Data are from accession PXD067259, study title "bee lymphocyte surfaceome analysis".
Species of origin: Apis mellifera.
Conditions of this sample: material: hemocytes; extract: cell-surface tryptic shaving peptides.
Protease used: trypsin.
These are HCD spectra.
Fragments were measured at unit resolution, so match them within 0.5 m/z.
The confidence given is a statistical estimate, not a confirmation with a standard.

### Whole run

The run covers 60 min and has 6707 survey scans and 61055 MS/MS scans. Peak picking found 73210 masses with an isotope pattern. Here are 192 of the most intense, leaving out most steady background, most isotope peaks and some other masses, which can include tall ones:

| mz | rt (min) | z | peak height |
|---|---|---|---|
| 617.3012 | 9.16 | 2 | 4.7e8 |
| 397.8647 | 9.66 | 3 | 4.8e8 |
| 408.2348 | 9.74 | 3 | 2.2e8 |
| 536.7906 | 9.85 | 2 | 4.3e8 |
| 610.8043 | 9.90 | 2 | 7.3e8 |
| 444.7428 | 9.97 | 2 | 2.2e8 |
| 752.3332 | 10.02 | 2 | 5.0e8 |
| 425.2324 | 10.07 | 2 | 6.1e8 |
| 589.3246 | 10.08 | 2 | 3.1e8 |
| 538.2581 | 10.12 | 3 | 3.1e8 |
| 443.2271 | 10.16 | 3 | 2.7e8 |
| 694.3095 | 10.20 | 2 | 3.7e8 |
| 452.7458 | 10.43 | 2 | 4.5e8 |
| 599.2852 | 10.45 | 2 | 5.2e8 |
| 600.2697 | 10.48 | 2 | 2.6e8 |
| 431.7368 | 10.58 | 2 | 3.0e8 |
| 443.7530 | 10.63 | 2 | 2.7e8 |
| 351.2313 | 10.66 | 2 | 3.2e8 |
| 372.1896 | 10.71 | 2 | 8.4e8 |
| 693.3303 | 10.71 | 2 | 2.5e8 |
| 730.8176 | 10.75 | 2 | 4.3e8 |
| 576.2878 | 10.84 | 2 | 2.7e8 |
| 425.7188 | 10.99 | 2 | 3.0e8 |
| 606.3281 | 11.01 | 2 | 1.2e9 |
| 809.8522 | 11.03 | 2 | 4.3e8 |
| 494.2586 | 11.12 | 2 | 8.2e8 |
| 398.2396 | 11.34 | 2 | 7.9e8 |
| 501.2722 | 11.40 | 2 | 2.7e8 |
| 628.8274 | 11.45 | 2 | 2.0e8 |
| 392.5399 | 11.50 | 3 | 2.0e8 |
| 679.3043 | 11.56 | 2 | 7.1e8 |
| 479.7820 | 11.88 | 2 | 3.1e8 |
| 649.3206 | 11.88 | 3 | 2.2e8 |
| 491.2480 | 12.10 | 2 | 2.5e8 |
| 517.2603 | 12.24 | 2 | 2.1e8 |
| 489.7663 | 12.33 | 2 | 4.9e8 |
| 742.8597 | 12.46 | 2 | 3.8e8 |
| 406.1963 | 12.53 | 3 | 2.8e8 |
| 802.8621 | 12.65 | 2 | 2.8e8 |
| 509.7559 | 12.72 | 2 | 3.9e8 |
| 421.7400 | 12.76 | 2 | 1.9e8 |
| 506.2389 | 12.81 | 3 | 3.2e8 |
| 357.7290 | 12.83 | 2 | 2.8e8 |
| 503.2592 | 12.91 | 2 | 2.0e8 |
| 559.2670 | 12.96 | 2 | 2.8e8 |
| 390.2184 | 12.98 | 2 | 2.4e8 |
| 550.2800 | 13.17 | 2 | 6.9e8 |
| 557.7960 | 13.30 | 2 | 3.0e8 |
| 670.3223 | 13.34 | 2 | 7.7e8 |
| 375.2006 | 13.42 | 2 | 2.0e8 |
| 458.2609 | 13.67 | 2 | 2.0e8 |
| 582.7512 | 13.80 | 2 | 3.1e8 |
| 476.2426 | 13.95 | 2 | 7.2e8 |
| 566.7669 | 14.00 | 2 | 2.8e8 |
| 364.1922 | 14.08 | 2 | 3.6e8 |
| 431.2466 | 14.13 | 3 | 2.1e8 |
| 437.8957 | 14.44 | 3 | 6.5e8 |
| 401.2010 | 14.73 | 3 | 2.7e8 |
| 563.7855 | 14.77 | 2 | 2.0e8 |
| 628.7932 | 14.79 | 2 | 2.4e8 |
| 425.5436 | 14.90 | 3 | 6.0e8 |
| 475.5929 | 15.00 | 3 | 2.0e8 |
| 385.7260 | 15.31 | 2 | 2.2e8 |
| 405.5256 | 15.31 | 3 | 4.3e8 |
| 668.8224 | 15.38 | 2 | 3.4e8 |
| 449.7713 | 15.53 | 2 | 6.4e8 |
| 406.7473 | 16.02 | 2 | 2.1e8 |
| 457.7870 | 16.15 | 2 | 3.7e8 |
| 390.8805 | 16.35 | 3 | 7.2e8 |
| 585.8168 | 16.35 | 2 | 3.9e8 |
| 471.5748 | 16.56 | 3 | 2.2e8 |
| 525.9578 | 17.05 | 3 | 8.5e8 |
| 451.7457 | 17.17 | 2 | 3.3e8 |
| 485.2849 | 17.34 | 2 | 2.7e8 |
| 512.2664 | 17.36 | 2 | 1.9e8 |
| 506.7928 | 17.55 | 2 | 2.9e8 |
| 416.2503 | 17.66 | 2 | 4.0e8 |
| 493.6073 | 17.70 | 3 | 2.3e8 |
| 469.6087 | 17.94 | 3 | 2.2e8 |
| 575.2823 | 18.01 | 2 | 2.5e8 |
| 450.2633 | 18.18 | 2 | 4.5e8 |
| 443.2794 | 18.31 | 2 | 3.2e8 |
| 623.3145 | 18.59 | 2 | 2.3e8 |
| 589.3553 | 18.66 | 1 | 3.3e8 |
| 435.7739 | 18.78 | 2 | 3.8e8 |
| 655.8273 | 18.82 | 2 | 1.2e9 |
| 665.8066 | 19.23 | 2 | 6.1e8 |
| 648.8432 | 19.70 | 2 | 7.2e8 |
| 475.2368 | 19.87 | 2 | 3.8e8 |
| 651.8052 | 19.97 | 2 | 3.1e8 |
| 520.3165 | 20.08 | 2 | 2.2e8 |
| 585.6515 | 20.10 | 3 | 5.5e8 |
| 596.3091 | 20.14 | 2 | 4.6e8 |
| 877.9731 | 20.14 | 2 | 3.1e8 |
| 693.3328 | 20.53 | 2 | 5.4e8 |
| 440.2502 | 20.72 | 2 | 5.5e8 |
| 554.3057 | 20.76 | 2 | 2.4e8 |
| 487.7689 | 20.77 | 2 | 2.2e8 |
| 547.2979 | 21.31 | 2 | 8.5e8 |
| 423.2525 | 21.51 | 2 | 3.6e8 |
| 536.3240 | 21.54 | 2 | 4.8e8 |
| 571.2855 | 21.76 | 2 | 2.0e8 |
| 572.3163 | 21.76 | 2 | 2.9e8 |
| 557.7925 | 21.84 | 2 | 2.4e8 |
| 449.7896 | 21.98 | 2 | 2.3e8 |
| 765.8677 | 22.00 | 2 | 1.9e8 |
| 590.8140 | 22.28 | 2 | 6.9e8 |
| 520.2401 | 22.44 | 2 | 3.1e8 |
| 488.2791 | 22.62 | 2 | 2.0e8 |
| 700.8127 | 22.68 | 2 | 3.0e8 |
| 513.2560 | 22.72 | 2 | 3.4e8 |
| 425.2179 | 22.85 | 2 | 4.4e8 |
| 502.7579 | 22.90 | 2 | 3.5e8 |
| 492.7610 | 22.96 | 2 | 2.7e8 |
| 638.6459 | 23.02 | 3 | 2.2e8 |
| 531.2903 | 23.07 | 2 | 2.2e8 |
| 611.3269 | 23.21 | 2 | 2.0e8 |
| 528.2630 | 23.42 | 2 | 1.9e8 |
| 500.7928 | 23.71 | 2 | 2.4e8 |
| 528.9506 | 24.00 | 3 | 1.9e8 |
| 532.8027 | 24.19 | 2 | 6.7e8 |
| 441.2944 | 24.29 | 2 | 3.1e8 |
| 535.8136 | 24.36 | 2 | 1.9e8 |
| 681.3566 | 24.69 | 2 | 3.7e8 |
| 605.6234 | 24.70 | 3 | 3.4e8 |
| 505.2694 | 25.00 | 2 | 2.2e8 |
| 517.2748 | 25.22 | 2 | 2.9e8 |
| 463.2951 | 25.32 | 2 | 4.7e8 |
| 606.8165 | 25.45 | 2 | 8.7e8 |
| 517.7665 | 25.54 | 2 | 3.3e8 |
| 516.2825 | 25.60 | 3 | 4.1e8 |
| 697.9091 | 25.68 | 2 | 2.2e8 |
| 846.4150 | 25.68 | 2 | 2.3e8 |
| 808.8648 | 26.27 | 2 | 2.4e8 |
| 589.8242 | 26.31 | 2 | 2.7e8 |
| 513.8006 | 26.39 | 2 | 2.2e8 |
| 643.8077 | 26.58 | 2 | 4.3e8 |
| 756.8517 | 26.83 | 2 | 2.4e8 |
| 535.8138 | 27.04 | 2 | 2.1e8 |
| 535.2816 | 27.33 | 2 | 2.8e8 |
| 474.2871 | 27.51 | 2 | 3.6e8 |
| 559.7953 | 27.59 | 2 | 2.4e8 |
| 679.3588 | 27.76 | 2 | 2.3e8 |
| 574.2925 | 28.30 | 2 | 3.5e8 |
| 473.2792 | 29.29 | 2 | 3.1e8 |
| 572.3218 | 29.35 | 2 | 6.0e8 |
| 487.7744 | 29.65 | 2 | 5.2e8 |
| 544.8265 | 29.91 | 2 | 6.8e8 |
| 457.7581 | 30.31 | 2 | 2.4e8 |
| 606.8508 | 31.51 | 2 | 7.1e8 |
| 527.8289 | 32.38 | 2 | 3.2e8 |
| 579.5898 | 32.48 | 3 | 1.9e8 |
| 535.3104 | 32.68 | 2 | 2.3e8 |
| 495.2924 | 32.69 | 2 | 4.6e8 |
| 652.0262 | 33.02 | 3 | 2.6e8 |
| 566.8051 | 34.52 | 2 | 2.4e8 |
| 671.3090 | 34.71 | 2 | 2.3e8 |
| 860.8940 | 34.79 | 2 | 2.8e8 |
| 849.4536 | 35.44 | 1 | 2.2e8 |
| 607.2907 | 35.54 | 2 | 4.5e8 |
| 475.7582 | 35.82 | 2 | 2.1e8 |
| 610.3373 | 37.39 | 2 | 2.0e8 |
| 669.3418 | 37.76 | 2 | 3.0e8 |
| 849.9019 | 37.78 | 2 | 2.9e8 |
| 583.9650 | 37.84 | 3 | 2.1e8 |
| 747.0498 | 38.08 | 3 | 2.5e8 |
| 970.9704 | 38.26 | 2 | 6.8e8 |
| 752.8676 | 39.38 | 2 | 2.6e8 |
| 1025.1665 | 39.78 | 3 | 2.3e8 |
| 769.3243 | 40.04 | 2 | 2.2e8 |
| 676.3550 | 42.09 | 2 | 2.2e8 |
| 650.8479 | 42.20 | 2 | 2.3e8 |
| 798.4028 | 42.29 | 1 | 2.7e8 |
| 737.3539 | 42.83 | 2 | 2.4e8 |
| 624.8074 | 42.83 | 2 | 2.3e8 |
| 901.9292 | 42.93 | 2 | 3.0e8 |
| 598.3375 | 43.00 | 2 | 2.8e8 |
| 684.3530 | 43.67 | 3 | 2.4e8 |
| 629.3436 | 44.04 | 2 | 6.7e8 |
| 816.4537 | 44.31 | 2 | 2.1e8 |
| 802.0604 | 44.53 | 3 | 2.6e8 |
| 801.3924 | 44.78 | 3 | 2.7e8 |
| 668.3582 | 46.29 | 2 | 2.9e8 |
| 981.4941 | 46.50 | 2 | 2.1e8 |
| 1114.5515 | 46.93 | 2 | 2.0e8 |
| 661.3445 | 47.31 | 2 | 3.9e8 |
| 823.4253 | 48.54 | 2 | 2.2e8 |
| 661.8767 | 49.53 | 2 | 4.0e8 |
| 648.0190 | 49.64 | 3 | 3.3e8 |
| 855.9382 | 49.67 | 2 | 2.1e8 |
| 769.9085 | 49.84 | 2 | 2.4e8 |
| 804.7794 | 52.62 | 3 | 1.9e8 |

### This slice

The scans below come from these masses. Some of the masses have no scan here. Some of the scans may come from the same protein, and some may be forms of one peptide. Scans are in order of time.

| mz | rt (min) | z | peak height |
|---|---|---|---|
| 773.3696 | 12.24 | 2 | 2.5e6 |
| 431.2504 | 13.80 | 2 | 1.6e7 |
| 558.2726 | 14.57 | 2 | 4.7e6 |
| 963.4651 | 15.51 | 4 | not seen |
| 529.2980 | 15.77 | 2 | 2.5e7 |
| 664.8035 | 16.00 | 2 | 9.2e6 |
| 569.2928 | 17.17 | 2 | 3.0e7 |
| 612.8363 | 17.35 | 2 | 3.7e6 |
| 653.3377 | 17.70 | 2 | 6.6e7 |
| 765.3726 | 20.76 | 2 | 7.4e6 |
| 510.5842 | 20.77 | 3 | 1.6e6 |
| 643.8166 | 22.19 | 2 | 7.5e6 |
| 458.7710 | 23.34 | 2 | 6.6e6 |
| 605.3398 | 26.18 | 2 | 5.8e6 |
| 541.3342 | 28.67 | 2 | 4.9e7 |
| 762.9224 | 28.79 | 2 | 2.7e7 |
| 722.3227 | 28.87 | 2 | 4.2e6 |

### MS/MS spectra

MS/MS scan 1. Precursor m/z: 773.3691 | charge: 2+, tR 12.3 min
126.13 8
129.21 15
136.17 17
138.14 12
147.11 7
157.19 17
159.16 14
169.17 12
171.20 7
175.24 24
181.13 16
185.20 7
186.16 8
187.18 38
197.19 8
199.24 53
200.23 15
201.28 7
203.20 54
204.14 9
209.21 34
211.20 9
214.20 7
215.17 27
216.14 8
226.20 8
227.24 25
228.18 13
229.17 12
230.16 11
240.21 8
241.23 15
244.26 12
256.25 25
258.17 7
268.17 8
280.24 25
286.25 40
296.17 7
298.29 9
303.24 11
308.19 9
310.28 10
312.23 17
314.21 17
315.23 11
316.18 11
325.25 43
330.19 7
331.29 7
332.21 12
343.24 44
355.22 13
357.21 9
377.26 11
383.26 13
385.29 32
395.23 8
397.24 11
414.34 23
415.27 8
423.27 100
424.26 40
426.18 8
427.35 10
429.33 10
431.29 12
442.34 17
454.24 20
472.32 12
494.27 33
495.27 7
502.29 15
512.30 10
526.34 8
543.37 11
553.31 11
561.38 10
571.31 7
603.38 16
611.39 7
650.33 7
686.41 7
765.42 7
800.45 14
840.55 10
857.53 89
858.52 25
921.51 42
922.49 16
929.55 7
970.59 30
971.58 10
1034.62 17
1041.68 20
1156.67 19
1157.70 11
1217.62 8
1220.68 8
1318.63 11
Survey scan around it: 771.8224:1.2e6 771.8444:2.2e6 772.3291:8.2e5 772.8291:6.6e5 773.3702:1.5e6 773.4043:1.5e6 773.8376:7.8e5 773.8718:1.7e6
Putative peptide: EPVDAIGNM[+15.9949]TAQQR
Confidence: confident
Protein: Zinc finger RNA-binding protein isoform X1 (552046, A0A7M7GMW9)
Matched peaks: 157.19: y(1)-18, 175.24: y(1), 199.24: a(2), 209.21: b(2)-18, 227.24: b(2), 286.25: y(2)-17, 298.29: a(3), 303.24: y(2), 308.19: b(3)-18, 414.34: y(3)-17, 415.27: y(3)-17+i, 423.27: b(4)-18, 424.26: b(4)-18+i, 431.29: y(3), 494.27: b(5)-18, 495.27: b(5)-18+i, 502.29: y(4), 512.30: b(5), 603.38: y(5), 921.51: y(8), 922.49: y(8)+i, 1034.62: y(9), 1220.68: y(11)

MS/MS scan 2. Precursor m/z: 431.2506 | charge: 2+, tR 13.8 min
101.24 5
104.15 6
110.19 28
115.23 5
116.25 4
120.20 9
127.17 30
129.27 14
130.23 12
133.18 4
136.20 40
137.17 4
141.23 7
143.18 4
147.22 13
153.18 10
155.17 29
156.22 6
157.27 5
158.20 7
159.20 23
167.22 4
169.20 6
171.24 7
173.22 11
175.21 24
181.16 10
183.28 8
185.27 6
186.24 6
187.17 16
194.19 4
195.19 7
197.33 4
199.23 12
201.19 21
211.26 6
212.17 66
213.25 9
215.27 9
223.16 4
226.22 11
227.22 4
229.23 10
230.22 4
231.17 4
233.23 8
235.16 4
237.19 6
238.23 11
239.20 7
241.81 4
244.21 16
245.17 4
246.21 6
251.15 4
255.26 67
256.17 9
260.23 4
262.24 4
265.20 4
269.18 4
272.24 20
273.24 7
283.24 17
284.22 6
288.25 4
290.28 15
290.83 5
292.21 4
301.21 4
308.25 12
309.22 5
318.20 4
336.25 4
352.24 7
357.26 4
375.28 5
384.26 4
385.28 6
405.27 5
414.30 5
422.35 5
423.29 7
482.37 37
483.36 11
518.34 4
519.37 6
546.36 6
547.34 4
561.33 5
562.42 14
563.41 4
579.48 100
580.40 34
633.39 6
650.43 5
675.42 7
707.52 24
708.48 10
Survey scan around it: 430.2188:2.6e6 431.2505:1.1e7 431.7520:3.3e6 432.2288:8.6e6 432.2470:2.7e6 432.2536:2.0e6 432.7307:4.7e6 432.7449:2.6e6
Putative peptide: GPGAPPIPR
Confidence: confident
Protein: Zinc finger RNA-binding protein isoform X1 (552046, A0A7M7GMW9)
Matched peaks: 127.17: a(2), 155.17: b(2), 158.20: y(1)-17, 175.21: y(1), 194.19: b(3)-18, 212.17: b(3), 255.26: y(2)-17 or a(4), 265.20: b(4)-18, 272.24: y(2), 283.24: b(4), 290.28: y(5)(2+), 385.28: y(3), 482.37: y(4), 483.36: y(4)+i, 562.42: y(5)-17 or a(7), 579.48: y(5), 580.40: y(5)+i, 650.43: y(6), 707.52: y(7), 708.48: y(7)+i

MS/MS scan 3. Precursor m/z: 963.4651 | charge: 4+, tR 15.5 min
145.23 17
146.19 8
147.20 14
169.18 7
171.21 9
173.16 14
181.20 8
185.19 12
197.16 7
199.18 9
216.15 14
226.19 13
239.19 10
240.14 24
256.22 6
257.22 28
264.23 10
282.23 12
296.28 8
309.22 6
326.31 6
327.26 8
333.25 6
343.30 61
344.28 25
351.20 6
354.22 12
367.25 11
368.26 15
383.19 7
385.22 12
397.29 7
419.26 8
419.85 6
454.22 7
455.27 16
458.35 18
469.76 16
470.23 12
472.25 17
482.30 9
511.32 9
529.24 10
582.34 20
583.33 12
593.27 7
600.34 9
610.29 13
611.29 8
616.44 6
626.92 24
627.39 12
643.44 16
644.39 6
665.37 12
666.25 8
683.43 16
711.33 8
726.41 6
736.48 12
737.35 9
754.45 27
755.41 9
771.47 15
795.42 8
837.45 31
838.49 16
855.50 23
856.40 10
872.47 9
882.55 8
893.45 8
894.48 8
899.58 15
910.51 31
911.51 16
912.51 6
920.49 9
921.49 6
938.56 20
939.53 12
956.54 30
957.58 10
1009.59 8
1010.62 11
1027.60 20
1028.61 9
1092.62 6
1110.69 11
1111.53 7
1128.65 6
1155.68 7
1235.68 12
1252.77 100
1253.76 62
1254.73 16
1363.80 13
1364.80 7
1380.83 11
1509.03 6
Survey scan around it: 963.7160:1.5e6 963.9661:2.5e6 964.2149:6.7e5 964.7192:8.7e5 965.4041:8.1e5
Putative peptide: TAPPTTNATATTPTTTSQQQSQQQQPQQQQNADPVK
Confidence: confident
Protein: Zinc finger RNA-binding protein isoform X1 (552046, A0A7M7GMW9)
Matched peaks: 145.23: a(2), 147.20: y(1), 173.16: b(2), 326.31: y(3)-17, 343.30: y(3), 367.25: b(4), 458.35: y(4), 529.24: y(5), 626.92: y(11)(2+), 643.44: y(6), 644.39: y(6)+i, 665.37: b(7)-18, 683.43: b(7), 736.48: b(8)-18, 754.45: b(8), 755.41: b(8)+i, 771.47: y(7), 837.45: b(9)-18, 855.50: b(9), 856.40: b(9)+i, 872.47: b(18)(2+), 882.55: y(8)-17, 899.58: y(8), 1010.62: y(9)-17 or b(11)-17, 1027.60: y(9) or b(11), 1128.65: b(12), 1155.68: y(10), 1235.68: y(11)-17, 1252.77: y(11), 1253.76: y(11)+i, 1380.83: y(12)

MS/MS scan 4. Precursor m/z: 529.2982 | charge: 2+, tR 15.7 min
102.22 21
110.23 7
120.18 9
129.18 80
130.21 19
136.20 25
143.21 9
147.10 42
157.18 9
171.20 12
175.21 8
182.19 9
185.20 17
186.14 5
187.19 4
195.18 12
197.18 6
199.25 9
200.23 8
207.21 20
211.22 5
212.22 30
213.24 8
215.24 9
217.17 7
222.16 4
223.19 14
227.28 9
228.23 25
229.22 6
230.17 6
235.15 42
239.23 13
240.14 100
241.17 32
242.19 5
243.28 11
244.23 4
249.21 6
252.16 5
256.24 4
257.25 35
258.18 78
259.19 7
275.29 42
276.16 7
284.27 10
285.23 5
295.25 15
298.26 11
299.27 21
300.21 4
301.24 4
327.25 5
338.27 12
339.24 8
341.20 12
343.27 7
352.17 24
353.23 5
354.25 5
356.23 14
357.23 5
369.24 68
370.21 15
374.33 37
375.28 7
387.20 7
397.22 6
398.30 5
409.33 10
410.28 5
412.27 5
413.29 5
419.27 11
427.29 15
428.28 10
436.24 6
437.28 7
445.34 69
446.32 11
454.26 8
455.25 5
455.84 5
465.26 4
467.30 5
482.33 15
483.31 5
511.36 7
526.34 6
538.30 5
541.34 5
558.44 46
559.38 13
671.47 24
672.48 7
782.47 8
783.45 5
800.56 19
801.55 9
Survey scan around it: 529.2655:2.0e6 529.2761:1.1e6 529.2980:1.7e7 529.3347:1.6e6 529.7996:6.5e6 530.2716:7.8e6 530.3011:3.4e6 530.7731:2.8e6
Putative peptide: EQELLAVQK
Confidence: confident
Protein: Zinc finger RNA-binding protein isoform X1 (552046, A0A7M7GMW9)
Matched peaks: 129.18: y(1)-18, 147.10: y(1), 223.19: y(4)(2+), 240.14: b(2)-18, 257.25: y(2)-18, 258.18: b(2), 275.29: y(2), 356.23: y(3)-18, 369.24: b(3)-18, 374.33: y(3), 375.28: y(3)+i, 387.20: b(3), 445.34: y(4), 446.32: y(4)+i, 482.33: b(4)-18, 558.44: y(5), 559.38: y(5)+i, 671.47: y(6), 672.48: y(6)+i, 800.56: y(7), 801.55: y(7)+i

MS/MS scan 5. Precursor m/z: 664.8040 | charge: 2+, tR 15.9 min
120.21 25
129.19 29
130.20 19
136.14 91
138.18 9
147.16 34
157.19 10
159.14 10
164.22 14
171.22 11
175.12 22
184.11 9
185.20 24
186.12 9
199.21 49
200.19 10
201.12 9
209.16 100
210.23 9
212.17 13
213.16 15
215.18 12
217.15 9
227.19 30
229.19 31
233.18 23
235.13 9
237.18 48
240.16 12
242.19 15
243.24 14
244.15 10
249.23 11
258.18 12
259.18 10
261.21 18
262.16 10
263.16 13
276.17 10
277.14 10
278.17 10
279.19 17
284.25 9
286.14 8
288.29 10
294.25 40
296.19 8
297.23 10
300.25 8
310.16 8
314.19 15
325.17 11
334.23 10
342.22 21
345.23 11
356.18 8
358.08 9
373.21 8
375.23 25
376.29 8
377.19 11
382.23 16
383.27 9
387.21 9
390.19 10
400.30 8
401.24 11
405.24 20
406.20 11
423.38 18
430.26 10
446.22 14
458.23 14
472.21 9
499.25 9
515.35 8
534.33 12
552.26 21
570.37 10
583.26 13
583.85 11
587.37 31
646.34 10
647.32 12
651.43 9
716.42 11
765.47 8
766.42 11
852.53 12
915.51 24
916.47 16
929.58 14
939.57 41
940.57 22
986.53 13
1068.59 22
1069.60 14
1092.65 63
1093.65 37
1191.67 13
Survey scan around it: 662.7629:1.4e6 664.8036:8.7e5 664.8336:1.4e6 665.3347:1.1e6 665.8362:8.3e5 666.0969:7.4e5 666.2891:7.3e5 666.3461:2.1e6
Putative peptide: YPESSNVEEFK
Confidence: confident
Protein: Fatty acid synthase (412815, A0A7M7H069)
Matched peaks: 120.21: imm(F), 129.19: y(1)-18, 147.16: y(1), 233.18: a(2), 261.21: b(2), 294.25: y(2), 390.19: b(3), 405.24: y(3)-18, 423.38: y(3), 534.33: y(4)-18, 552.26: y(4), 651.43: y(5), 765.47: y(6), 852.53: y(7), 939.57: y(8), 940.57: y(8)+i, 1068.59: y(9), 1069.60: y(9)+i

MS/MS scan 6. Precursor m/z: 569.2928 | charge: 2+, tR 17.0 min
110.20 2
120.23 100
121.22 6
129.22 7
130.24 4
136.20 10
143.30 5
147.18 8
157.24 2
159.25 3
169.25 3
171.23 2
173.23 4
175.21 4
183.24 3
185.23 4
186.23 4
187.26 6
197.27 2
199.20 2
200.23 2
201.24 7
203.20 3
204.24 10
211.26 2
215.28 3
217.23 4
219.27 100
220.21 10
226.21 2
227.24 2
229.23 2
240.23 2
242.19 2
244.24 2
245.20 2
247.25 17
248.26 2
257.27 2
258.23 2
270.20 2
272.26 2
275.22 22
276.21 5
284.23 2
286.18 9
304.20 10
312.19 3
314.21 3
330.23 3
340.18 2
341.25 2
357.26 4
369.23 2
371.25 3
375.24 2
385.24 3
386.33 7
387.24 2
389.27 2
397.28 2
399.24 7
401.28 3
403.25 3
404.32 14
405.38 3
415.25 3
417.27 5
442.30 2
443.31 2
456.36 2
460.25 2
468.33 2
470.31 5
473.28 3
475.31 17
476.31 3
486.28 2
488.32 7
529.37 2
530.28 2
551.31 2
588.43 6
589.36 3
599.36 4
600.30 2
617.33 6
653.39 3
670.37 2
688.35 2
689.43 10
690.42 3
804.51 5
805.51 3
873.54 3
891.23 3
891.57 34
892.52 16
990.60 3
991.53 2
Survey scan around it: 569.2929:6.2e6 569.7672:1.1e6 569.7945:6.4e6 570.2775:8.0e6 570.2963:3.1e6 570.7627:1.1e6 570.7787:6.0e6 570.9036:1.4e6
Putative peptide: FVSDTLAEAGK
Confidence: confident
Protein: Zinc finger RNA-binding protein isoform X1 (552046, A0A7M7GMW9)
Matched peaks: 129.22: y(1)-18, 147.18: y(1), 186.23: y(2)-18, 187.26: y(2)-17, 204.24: y(2), 219.27: a(2), 247.25: b(2), 258.23: y(3)-17, 275.22: y(3), 386.33: y(4)-18, 404.32: y(4), 405.38: y(4)+i, 475.31: y(5), 476.31: y(5)+i, 588.43: y(6), 589.36: y(6)+i, 689.43: y(7), 690.42: y(7)+i, 804.51: y(8), 805.51: y(8)+i, 873.54: y(9)-18, 891.57: y(9), 892.52: y(9)+i, 990.60: y(10)

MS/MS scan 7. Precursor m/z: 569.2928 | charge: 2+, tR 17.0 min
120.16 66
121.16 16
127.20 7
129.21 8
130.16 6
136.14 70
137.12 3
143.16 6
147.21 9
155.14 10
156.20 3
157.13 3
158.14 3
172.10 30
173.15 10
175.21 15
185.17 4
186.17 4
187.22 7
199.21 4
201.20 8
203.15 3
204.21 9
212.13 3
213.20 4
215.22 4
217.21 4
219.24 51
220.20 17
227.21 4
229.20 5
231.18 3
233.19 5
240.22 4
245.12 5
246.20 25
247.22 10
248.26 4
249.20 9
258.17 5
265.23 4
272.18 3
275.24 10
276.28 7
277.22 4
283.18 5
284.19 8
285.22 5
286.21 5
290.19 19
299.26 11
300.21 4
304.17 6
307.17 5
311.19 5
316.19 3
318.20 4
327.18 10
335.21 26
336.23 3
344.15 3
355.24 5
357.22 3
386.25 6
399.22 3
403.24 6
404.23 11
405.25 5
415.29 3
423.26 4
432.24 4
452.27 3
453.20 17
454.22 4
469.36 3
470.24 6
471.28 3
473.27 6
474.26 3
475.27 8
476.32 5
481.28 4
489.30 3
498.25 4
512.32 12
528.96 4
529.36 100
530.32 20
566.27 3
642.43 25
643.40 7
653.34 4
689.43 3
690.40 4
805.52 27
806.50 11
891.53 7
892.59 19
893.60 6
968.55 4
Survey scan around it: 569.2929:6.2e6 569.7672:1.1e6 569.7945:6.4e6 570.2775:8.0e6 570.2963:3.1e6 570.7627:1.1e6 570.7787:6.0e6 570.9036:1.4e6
The same precursor as scan 6 and at about the same time. The peaks in common include that scan's y(1), y(2), y(3), y(4), y(5), y(7) and y(9).
Putative peptide: FVSDTLAEAGK
Confidence: confident
Protein: Zinc finger RNA-binding protein isoform X1 (552046, A0A7M7GMW9)
Matched peaks: 147.21: y(1), 204.21: y(2), 219.24: a(2), 258.17: y(3)-17, 275.24: y(3), 316.19: b(3)-18, 386.25: y(4)-18, 404.23: y(4), 475.27: y(5), 689.43: y(7), 891.53: y(9)

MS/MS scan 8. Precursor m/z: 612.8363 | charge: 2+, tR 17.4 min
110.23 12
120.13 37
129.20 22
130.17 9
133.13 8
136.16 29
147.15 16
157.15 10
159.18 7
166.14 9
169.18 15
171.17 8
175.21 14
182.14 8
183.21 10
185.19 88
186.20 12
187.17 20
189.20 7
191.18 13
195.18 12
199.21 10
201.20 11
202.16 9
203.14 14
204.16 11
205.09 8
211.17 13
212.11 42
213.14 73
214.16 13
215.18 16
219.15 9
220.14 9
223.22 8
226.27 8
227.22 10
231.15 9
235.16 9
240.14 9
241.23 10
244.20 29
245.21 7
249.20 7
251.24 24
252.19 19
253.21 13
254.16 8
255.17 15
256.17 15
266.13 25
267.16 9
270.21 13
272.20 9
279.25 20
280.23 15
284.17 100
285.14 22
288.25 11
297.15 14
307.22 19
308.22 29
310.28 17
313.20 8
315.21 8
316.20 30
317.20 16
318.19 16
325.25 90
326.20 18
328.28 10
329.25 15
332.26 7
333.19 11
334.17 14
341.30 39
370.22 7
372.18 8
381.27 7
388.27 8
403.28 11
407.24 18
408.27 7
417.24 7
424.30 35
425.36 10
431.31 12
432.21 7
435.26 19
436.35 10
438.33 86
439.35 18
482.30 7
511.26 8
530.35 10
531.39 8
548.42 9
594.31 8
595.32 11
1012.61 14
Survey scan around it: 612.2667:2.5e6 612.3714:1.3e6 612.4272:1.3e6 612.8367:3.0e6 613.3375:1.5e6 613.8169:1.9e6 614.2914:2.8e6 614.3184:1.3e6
Putative peptide: VLGM[+15.9949]EQLPPPK
Confidence: confident
Protein: Zinc finger RNA-binding protein isoform X1 (552046, A0A7M7GMW9)
Matched peaks: 129.20: y(1)-18, 147.15: y(1), 185.19: a(2), 195.18: b(2)-18, 213.14: b(2), 226.27: y(2)-18, 227.22: y(2)-17, 244.20: y(2), 270.21: b(3), 341.30: y(3), 417.24: b(4), 438.33: y(4), 439.35: y(4)+i, 1012.61: y(9)

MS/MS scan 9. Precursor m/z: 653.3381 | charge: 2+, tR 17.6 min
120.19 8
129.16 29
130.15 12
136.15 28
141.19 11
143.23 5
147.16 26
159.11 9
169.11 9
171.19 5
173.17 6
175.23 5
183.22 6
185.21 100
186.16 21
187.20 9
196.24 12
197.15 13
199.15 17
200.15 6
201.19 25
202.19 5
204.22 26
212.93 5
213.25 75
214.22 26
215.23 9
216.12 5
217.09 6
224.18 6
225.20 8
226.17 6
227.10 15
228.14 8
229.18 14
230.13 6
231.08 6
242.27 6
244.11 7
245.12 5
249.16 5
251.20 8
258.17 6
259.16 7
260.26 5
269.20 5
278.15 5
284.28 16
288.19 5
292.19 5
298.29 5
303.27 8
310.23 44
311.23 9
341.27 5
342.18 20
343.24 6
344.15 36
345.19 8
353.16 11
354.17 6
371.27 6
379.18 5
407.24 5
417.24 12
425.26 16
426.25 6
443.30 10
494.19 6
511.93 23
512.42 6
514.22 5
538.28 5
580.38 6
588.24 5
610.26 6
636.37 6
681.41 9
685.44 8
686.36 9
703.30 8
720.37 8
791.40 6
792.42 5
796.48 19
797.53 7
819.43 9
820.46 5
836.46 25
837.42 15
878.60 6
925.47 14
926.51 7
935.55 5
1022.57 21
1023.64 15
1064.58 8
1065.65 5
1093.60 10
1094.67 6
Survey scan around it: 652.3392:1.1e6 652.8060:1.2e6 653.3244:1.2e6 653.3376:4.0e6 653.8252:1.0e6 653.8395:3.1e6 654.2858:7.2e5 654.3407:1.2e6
Putative peptide: IVAPEDTYNVGK
Confidence: confident
Protein: Zinc finger RNA-binding protein isoform X1 (552046, A0A7M7GMW9)
Matched peaks: 129.16: y(1)-18, 136.15: imm(Y), 147.16: y(1), 185.21: a(2), 204.22: y(2), 213.25: b(2), 284.28: b(3), 303.27: y(3), 341.27: y(6)(2+), 417.24: y(4), 511.93: y(9)(2+), 580.38: y(5), 681.41: y(6), 796.48: y(7), 797.53: y(7)+i, 925.47: y(8), 926.51: y(8)+i, 1022.57: y(9), 1023.64: y(9)+i, 1093.60: y(10), 1094.67: y(10)+i

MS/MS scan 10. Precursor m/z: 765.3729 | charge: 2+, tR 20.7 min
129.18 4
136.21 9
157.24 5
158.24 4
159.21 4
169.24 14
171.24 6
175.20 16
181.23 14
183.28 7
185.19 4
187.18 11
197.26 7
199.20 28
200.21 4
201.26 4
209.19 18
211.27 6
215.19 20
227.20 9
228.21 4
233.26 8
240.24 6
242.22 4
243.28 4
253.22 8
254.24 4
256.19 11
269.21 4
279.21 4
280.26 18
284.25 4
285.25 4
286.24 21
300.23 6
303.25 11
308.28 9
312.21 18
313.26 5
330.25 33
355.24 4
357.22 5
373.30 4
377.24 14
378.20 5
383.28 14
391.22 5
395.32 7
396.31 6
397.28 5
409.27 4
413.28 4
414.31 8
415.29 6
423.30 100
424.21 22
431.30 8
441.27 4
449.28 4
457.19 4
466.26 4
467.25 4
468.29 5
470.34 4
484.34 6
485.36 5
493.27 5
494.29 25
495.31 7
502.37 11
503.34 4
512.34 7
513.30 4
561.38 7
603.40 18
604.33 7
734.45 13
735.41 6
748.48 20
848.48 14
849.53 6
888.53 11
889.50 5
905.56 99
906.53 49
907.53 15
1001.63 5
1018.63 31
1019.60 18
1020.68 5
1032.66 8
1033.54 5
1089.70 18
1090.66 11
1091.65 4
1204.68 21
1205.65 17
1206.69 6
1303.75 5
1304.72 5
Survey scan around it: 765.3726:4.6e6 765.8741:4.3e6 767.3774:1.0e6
Against scan 1, this peptide measures about 15.99 Da lighter. Shared peaks include scan 1's b(2), b(5), y(1), y(2), y(3), y(4) and y(5). Shifted by that mass: that scan's y(8) to 905.56, y(9) to 1018.63, y(11) to 1204.68.
Putative peptide: EPVDAIGNMTAQQR
Confidence: confident
Protein: Zinc finger RNA-binding protein isoform X1 (552046, A0A7M7GMW9)
Matched peaks: 157.24: y(1)-18, 175.20: y(1), 199.20: a(2), 209.19: b(2)-18, 227.20: b(2), 286.24: y(2)-17, 303.25: y(2), 308.28: b(3)-18, 414.31: y(3)-17, 423.30: b(4)-18, 424.21: b(4)-18+i, 431.30: y(3), 441.27: b(4), 494.29: b(5)-18, 502.37: y(4), 503.34: y(4)+i, 512.34: b(5), 603.40: y(5), 604.33: y(5)+i, 734.45: y(6), 735.41: y(6)+i, 848.48: y(7), 849.53: y(7)+i, 888.53: y(8)-17, 889.50: y(8)-17+i, 905.56: y(8), 906.53: y(8)+i, 1001.63: y(9)-17, 1018.63: y(9), 1019.60: y(9)+i, 1089.70: y(10), 1090.66: y(10)+i, 1204.68: y(11), 1205.65: y(11)+i, 1303.75: y(12), 1304.72: y(12)+i

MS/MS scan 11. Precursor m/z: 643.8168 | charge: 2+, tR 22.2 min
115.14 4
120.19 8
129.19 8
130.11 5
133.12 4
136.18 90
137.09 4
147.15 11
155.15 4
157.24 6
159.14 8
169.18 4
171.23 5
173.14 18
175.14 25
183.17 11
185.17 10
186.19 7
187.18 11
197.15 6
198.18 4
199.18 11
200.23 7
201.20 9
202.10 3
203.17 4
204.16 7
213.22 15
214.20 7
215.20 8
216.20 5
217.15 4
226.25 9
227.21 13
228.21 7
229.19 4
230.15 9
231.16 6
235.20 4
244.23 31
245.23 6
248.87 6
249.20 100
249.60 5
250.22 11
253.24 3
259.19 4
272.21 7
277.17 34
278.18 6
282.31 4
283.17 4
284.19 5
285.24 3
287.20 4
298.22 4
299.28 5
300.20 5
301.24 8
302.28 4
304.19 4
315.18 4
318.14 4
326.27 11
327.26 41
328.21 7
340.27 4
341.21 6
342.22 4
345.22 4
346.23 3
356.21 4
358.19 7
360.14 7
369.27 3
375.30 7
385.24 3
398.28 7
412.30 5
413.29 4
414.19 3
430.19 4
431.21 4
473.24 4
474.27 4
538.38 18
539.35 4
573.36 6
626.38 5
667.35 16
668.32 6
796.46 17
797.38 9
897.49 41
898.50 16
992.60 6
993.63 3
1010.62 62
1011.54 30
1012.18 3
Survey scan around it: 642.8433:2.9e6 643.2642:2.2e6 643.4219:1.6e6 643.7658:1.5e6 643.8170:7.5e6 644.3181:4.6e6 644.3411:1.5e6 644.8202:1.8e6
Putative peptide: YILTEEYAER
Confidence: confident
Protein: Lysophospholipid acyltransferase 7 (LOC413305, A0A7M7R867)
Matched peaks: 157.24: y(1)-18, 175.14: y(1), 249.20: a(2), 259.19: b(2)-18, 277.17: b(2), 287.20: y(2)-17, 304.19: y(2), 375.30: y(3), 538.38: y(4), 539.35: y(4)+i, 667.35: y(5), 668.32: y(5)+i, 796.46: y(6), 797.38: y(6)+i, 897.49: y(7), 898.50: y(7)+i, 992.60: y(8)-18, 1010.62: y(8), 1011.54: y(8)+i

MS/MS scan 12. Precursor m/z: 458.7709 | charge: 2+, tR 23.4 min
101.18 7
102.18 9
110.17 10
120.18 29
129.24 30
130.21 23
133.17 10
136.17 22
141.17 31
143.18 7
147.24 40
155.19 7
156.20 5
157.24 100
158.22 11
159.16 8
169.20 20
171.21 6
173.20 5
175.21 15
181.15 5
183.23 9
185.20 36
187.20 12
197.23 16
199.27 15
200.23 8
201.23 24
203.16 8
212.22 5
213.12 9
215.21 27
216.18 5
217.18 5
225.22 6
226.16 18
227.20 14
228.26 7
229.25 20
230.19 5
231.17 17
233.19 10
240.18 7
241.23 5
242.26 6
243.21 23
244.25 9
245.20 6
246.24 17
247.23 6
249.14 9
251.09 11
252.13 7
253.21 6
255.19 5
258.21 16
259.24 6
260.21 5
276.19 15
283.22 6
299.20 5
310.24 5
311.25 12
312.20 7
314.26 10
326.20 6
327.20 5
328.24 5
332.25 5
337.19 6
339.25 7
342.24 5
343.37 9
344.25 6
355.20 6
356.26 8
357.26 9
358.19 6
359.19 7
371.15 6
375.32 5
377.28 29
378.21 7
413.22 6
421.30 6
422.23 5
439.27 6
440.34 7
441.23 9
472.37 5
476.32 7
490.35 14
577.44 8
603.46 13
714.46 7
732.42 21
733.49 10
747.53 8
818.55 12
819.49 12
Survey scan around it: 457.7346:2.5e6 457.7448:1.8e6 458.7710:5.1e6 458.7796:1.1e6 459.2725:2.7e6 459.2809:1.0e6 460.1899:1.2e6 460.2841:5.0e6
Putative peptide: ALELLTEK
Confidence: confident
Protein: Zinc finger RNA-binding protein isoform X1 (552046, A0A7M7GMW9)
Matched peaks: 129.24: y(1)-18, 147.24: y(1), 157.24: a(2), 185.20: b(2), 258.21: y(2)-18, 276.19: y(2), 314.26: b(3), 377.28: y(3), 378.21: y(3)+i, 472.37: y(4)-18, 490.35: y(4), 603.46: y(5), 714.46: y(6)-18, 732.42: y(6), 733.49: y(6)+i

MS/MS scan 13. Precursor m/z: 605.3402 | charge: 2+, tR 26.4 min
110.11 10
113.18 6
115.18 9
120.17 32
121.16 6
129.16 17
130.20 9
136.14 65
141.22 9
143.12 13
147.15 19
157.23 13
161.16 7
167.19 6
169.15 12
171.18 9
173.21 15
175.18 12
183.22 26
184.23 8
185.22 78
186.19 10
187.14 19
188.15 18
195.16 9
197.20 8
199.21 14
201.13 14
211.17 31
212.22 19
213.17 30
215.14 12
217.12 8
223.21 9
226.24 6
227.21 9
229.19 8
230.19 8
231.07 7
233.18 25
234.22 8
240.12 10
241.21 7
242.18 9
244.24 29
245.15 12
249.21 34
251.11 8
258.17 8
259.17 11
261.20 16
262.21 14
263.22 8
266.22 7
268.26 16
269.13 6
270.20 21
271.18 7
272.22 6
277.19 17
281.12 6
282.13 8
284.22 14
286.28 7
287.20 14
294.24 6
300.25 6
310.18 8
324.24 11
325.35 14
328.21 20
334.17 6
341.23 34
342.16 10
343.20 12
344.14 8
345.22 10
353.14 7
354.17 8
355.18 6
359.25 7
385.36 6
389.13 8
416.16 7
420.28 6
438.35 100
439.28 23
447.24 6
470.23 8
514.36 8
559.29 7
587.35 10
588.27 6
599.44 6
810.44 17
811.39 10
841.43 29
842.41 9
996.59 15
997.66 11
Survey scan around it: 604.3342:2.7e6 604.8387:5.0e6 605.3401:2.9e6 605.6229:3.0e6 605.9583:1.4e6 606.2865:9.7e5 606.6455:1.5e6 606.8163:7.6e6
Putative peptide: VLGMEQLPPPK as its M+1 isotope
Confidence: confident
Protein: Zinc finger RNA-binding protein isoform X1 (552046, A0A7M7GMW9)
Matched peaks: 129.16: y(1)-18, 147.15: y(1), 185.22: a(2), 195.16: b(2)-18, 213.17: b(2), 226.24: y(2)-18, 227.21: y(2)-17, 242.18: a(3), 244.24: y(2), 270.20: b(3), 324.24: y(3)-17, 341.23: y(3), 420.28: y(4)-18, 438.35: y(4), 439.28: y(4)+i, 470.23: y(8)(2+), 996.59: y(9), 997.66: y(9)+i

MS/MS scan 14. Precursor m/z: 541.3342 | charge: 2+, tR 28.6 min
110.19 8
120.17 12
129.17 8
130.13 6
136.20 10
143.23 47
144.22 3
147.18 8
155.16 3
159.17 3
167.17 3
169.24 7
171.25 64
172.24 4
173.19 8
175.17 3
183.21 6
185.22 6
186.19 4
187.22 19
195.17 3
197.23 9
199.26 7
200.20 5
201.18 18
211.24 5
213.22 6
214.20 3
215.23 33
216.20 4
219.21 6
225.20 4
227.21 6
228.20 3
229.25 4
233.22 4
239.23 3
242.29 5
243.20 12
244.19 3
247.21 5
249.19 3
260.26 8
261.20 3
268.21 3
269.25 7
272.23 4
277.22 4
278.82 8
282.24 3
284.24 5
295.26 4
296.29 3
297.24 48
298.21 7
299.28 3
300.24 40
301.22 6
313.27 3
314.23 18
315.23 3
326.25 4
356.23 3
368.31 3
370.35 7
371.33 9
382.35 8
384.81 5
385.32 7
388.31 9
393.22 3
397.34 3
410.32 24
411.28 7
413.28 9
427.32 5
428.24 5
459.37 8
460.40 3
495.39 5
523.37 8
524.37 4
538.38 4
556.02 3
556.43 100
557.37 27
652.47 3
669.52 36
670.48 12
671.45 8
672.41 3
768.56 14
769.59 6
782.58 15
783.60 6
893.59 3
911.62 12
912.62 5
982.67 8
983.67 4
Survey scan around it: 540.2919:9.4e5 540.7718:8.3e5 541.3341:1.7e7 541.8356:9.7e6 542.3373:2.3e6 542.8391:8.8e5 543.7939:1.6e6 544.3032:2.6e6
Putative peptide: VAEILPAQLK
Confidence: confident
Protein: Zinc finger RNA-binding protein isoform X1 (552046, A0A7M7GMW9)
Matched peaks: 129.17: y(1)-18, 143.23: a(2), 147.18: y(1), 171.25: b(2), 242.29: y(2)-18, 243.20: y(2)-17, 260.26: y(2), 272.23: a(3), 278.82: y(5)(2+), 282.24: b(3)-18, 300.24: b(3), 370.35: y(3)-18, 371.33: y(3)-17, 385.32: a(4), 388.31: y(3), 413.28: b(4), 459.37: y(4), 460.40: y(4)+i, 556.43: y(5), 557.37: y(5)+i, 652.47: y(6)-17, 669.52: y(6), 670.48: y(6)+i, 782.58: y(7), 783.60: y(7)+i, 893.59: y(8)-18, 911.62: y(8), 912.62: y(8)+i, 982.67: y(9), 983.67: y(9)+i

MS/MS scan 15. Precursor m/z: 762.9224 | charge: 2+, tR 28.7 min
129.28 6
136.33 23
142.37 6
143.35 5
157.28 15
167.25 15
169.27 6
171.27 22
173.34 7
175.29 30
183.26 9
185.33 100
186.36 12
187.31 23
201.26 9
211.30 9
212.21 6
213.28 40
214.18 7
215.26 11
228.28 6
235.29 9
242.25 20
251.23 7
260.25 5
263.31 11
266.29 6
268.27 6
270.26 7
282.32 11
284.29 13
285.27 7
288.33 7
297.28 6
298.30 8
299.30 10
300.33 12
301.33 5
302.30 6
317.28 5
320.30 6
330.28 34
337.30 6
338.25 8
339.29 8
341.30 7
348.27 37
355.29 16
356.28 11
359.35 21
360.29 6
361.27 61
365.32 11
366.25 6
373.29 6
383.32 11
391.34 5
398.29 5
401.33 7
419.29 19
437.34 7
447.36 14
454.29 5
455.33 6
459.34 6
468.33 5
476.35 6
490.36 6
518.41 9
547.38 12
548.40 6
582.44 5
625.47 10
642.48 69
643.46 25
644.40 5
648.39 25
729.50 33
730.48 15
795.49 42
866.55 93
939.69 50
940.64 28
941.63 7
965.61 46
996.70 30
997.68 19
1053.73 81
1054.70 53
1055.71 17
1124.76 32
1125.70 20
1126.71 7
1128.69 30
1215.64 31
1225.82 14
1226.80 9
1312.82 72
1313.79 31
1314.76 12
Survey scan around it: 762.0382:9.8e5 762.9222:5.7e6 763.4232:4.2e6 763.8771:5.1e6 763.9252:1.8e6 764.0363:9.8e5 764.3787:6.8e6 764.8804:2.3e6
Putative peptide: VISTAGGPLSPGEALR
Confidence: confident
Protein: Zinc finger RNA-binding protein isoform X1 (552046, A0A7M7GMW9)
Matched peaks: 157.28: y(1)-18, 175.29: y(1), 185.33: a(2), 213.28: b(2), 270.26: y(2)-18, 282.32: b(3)-18, 288.33: y(2), 300.33: b(3), 341.30: y(3)-18, 359.35: y(3), 360.29: y(3)+i, 373.29: a(4), 383.32: b(4)-18, 401.33: b(4), 625.47: y(6)-17, 642.48: y(6), 643.46: y(6)+i, 729.50: y(7), 730.48: y(7)+i, 939.69: y(9), 940.64: y(9)+i, 996.70: y(10), 997.68: y(10)+i, 1053.73: y(11), 1054.70: y(11)+i, 1124.76: y(12), 1125.70: y(12)+i, 1225.82: y(13), 1226.80: y(13)+i, 1312.82: y(14), 1313.79: y(14)+i

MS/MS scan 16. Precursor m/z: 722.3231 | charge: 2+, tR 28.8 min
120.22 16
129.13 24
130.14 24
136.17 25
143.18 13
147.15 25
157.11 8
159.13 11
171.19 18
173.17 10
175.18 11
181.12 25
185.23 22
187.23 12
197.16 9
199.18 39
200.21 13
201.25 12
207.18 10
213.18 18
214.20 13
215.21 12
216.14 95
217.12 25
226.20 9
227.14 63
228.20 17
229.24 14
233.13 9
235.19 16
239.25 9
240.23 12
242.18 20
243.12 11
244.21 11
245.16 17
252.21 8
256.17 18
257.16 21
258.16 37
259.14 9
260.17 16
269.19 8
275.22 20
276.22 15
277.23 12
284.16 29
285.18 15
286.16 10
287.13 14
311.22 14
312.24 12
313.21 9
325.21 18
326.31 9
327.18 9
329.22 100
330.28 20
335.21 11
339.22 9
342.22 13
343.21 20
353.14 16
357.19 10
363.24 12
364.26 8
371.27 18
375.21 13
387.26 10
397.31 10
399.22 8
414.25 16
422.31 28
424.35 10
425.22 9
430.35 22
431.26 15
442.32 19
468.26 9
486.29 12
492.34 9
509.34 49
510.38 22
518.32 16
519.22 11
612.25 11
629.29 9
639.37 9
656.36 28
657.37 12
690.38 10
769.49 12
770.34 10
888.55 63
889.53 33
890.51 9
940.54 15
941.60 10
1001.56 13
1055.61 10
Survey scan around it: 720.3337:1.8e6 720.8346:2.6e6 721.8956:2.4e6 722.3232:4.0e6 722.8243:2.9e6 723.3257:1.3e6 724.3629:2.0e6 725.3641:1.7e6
Putative peptide: EDGSDGNLFSFQK
Confidence: confident
Protein: Zinc finger RNA-binding protein isoform X1 (552046, A0A7M7GMW9)
Matched peaks: 120.22: imm(F), 129.13: y(1)-18, 147.15: y(1), 227.14: b(2)-18, 245.16: b(2), 257.16: y(2)-18, 258.16: y(2)-17, 275.22: y(2), 284.16: b(3)-18, 422.31: y(3), 492.34: y(4)-17, 509.34: y(4), 510.38: y(4)+i, 639.37: y(5)-17, 656.36: y(5), 657.37: y(5)+i, 769.49: y(6), 940.54: y(8), 941.60: y(8)+i, 1055.61: y(9)

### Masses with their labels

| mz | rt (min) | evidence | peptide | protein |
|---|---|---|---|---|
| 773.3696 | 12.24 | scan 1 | EPVDAIGNM[+15.9949]TAQQR | Zinc finger RNA-binding protein isoform X1 (A0A7M7GMW9) |
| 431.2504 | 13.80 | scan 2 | GPGAPPIPR | Zinc finger RNA-binding protein isoform X1 (A0A7M7GMW9) |
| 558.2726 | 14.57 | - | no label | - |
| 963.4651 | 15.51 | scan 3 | TAPPTTNATATTPTTTSQQQSQQQQPQQQQNADPVK | Zinc finger RNA-binding protein isoform X1 (A0A7M7GMW9) |
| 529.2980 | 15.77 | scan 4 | EQELLAVQK | Zinc finger RNA-binding protein isoform X1 (A0A7M7GMW9) |
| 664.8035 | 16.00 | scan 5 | YPESSNVEEFK | Fatty acid synthase (A0A7M7H069) |
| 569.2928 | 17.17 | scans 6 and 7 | FVSDTLAEAGK | Zinc finger RNA-binding protein isoform X1 (A0A7M7GMW9) |
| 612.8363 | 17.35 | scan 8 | VLGM[+15.9949]EQLPPPK | Zinc finger RNA-binding protein isoform X1 (A0A7M7GMW9) |
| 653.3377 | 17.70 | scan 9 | IVAPEDTYNVGK | Zinc finger RNA-binding protein isoform X1 (A0A7M7GMW9) |
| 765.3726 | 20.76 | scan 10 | EPVDAIGNMTAQQR | Zinc finger RNA-binding protein isoform X1 (A0A7M7GMW9) |
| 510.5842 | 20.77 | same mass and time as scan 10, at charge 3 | EPVDAIGNMTAQQR | Zinc finger RNA-binding protein isoform X1 (A0A7M7GMW9) |
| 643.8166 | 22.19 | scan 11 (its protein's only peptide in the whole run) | YILTEEYAER | Lysophospholipid acyltransferase 7 (A0A7M7R867) (rests on one peptide) |
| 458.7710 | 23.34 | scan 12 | ALELLTEK | Zinc finger RNA-binding protein isoform X1 (A0A7M7GMW9) |
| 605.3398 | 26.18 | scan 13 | VLGMEQLPPPK as its M+1 isotope | Zinc finger RNA-binding protein isoform X1 (A0A7M7GMW9) |
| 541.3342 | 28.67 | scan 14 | VAEILPAQLK | Zinc finger RNA-binding protein isoform X1 (A0A7M7GMW9) |
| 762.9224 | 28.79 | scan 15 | VISTAGGPLSPGEALR | Zinc finger RNA-binding protein isoform X1 (A0A7M7GMW9) |
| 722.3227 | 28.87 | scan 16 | EDGSDGNLFSFQK | Zinc finger RNA-binding protein isoform X1 (A0A7M7GMW9) |

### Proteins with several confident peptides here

- Scans 1, 2, 3, 4, 6, 7, 8, 9, 10, 12, 13, 14, 15 and 16: 11 peptides of Zinc finger RNA-binding protein isoform X1 (552046, A0A7M7GMW9). These scans cover residues 540-548, 585-593, 604-614, 616-651, 666-678, 725-746, 864-887, 912-925 and 947-957 of its 997 residues.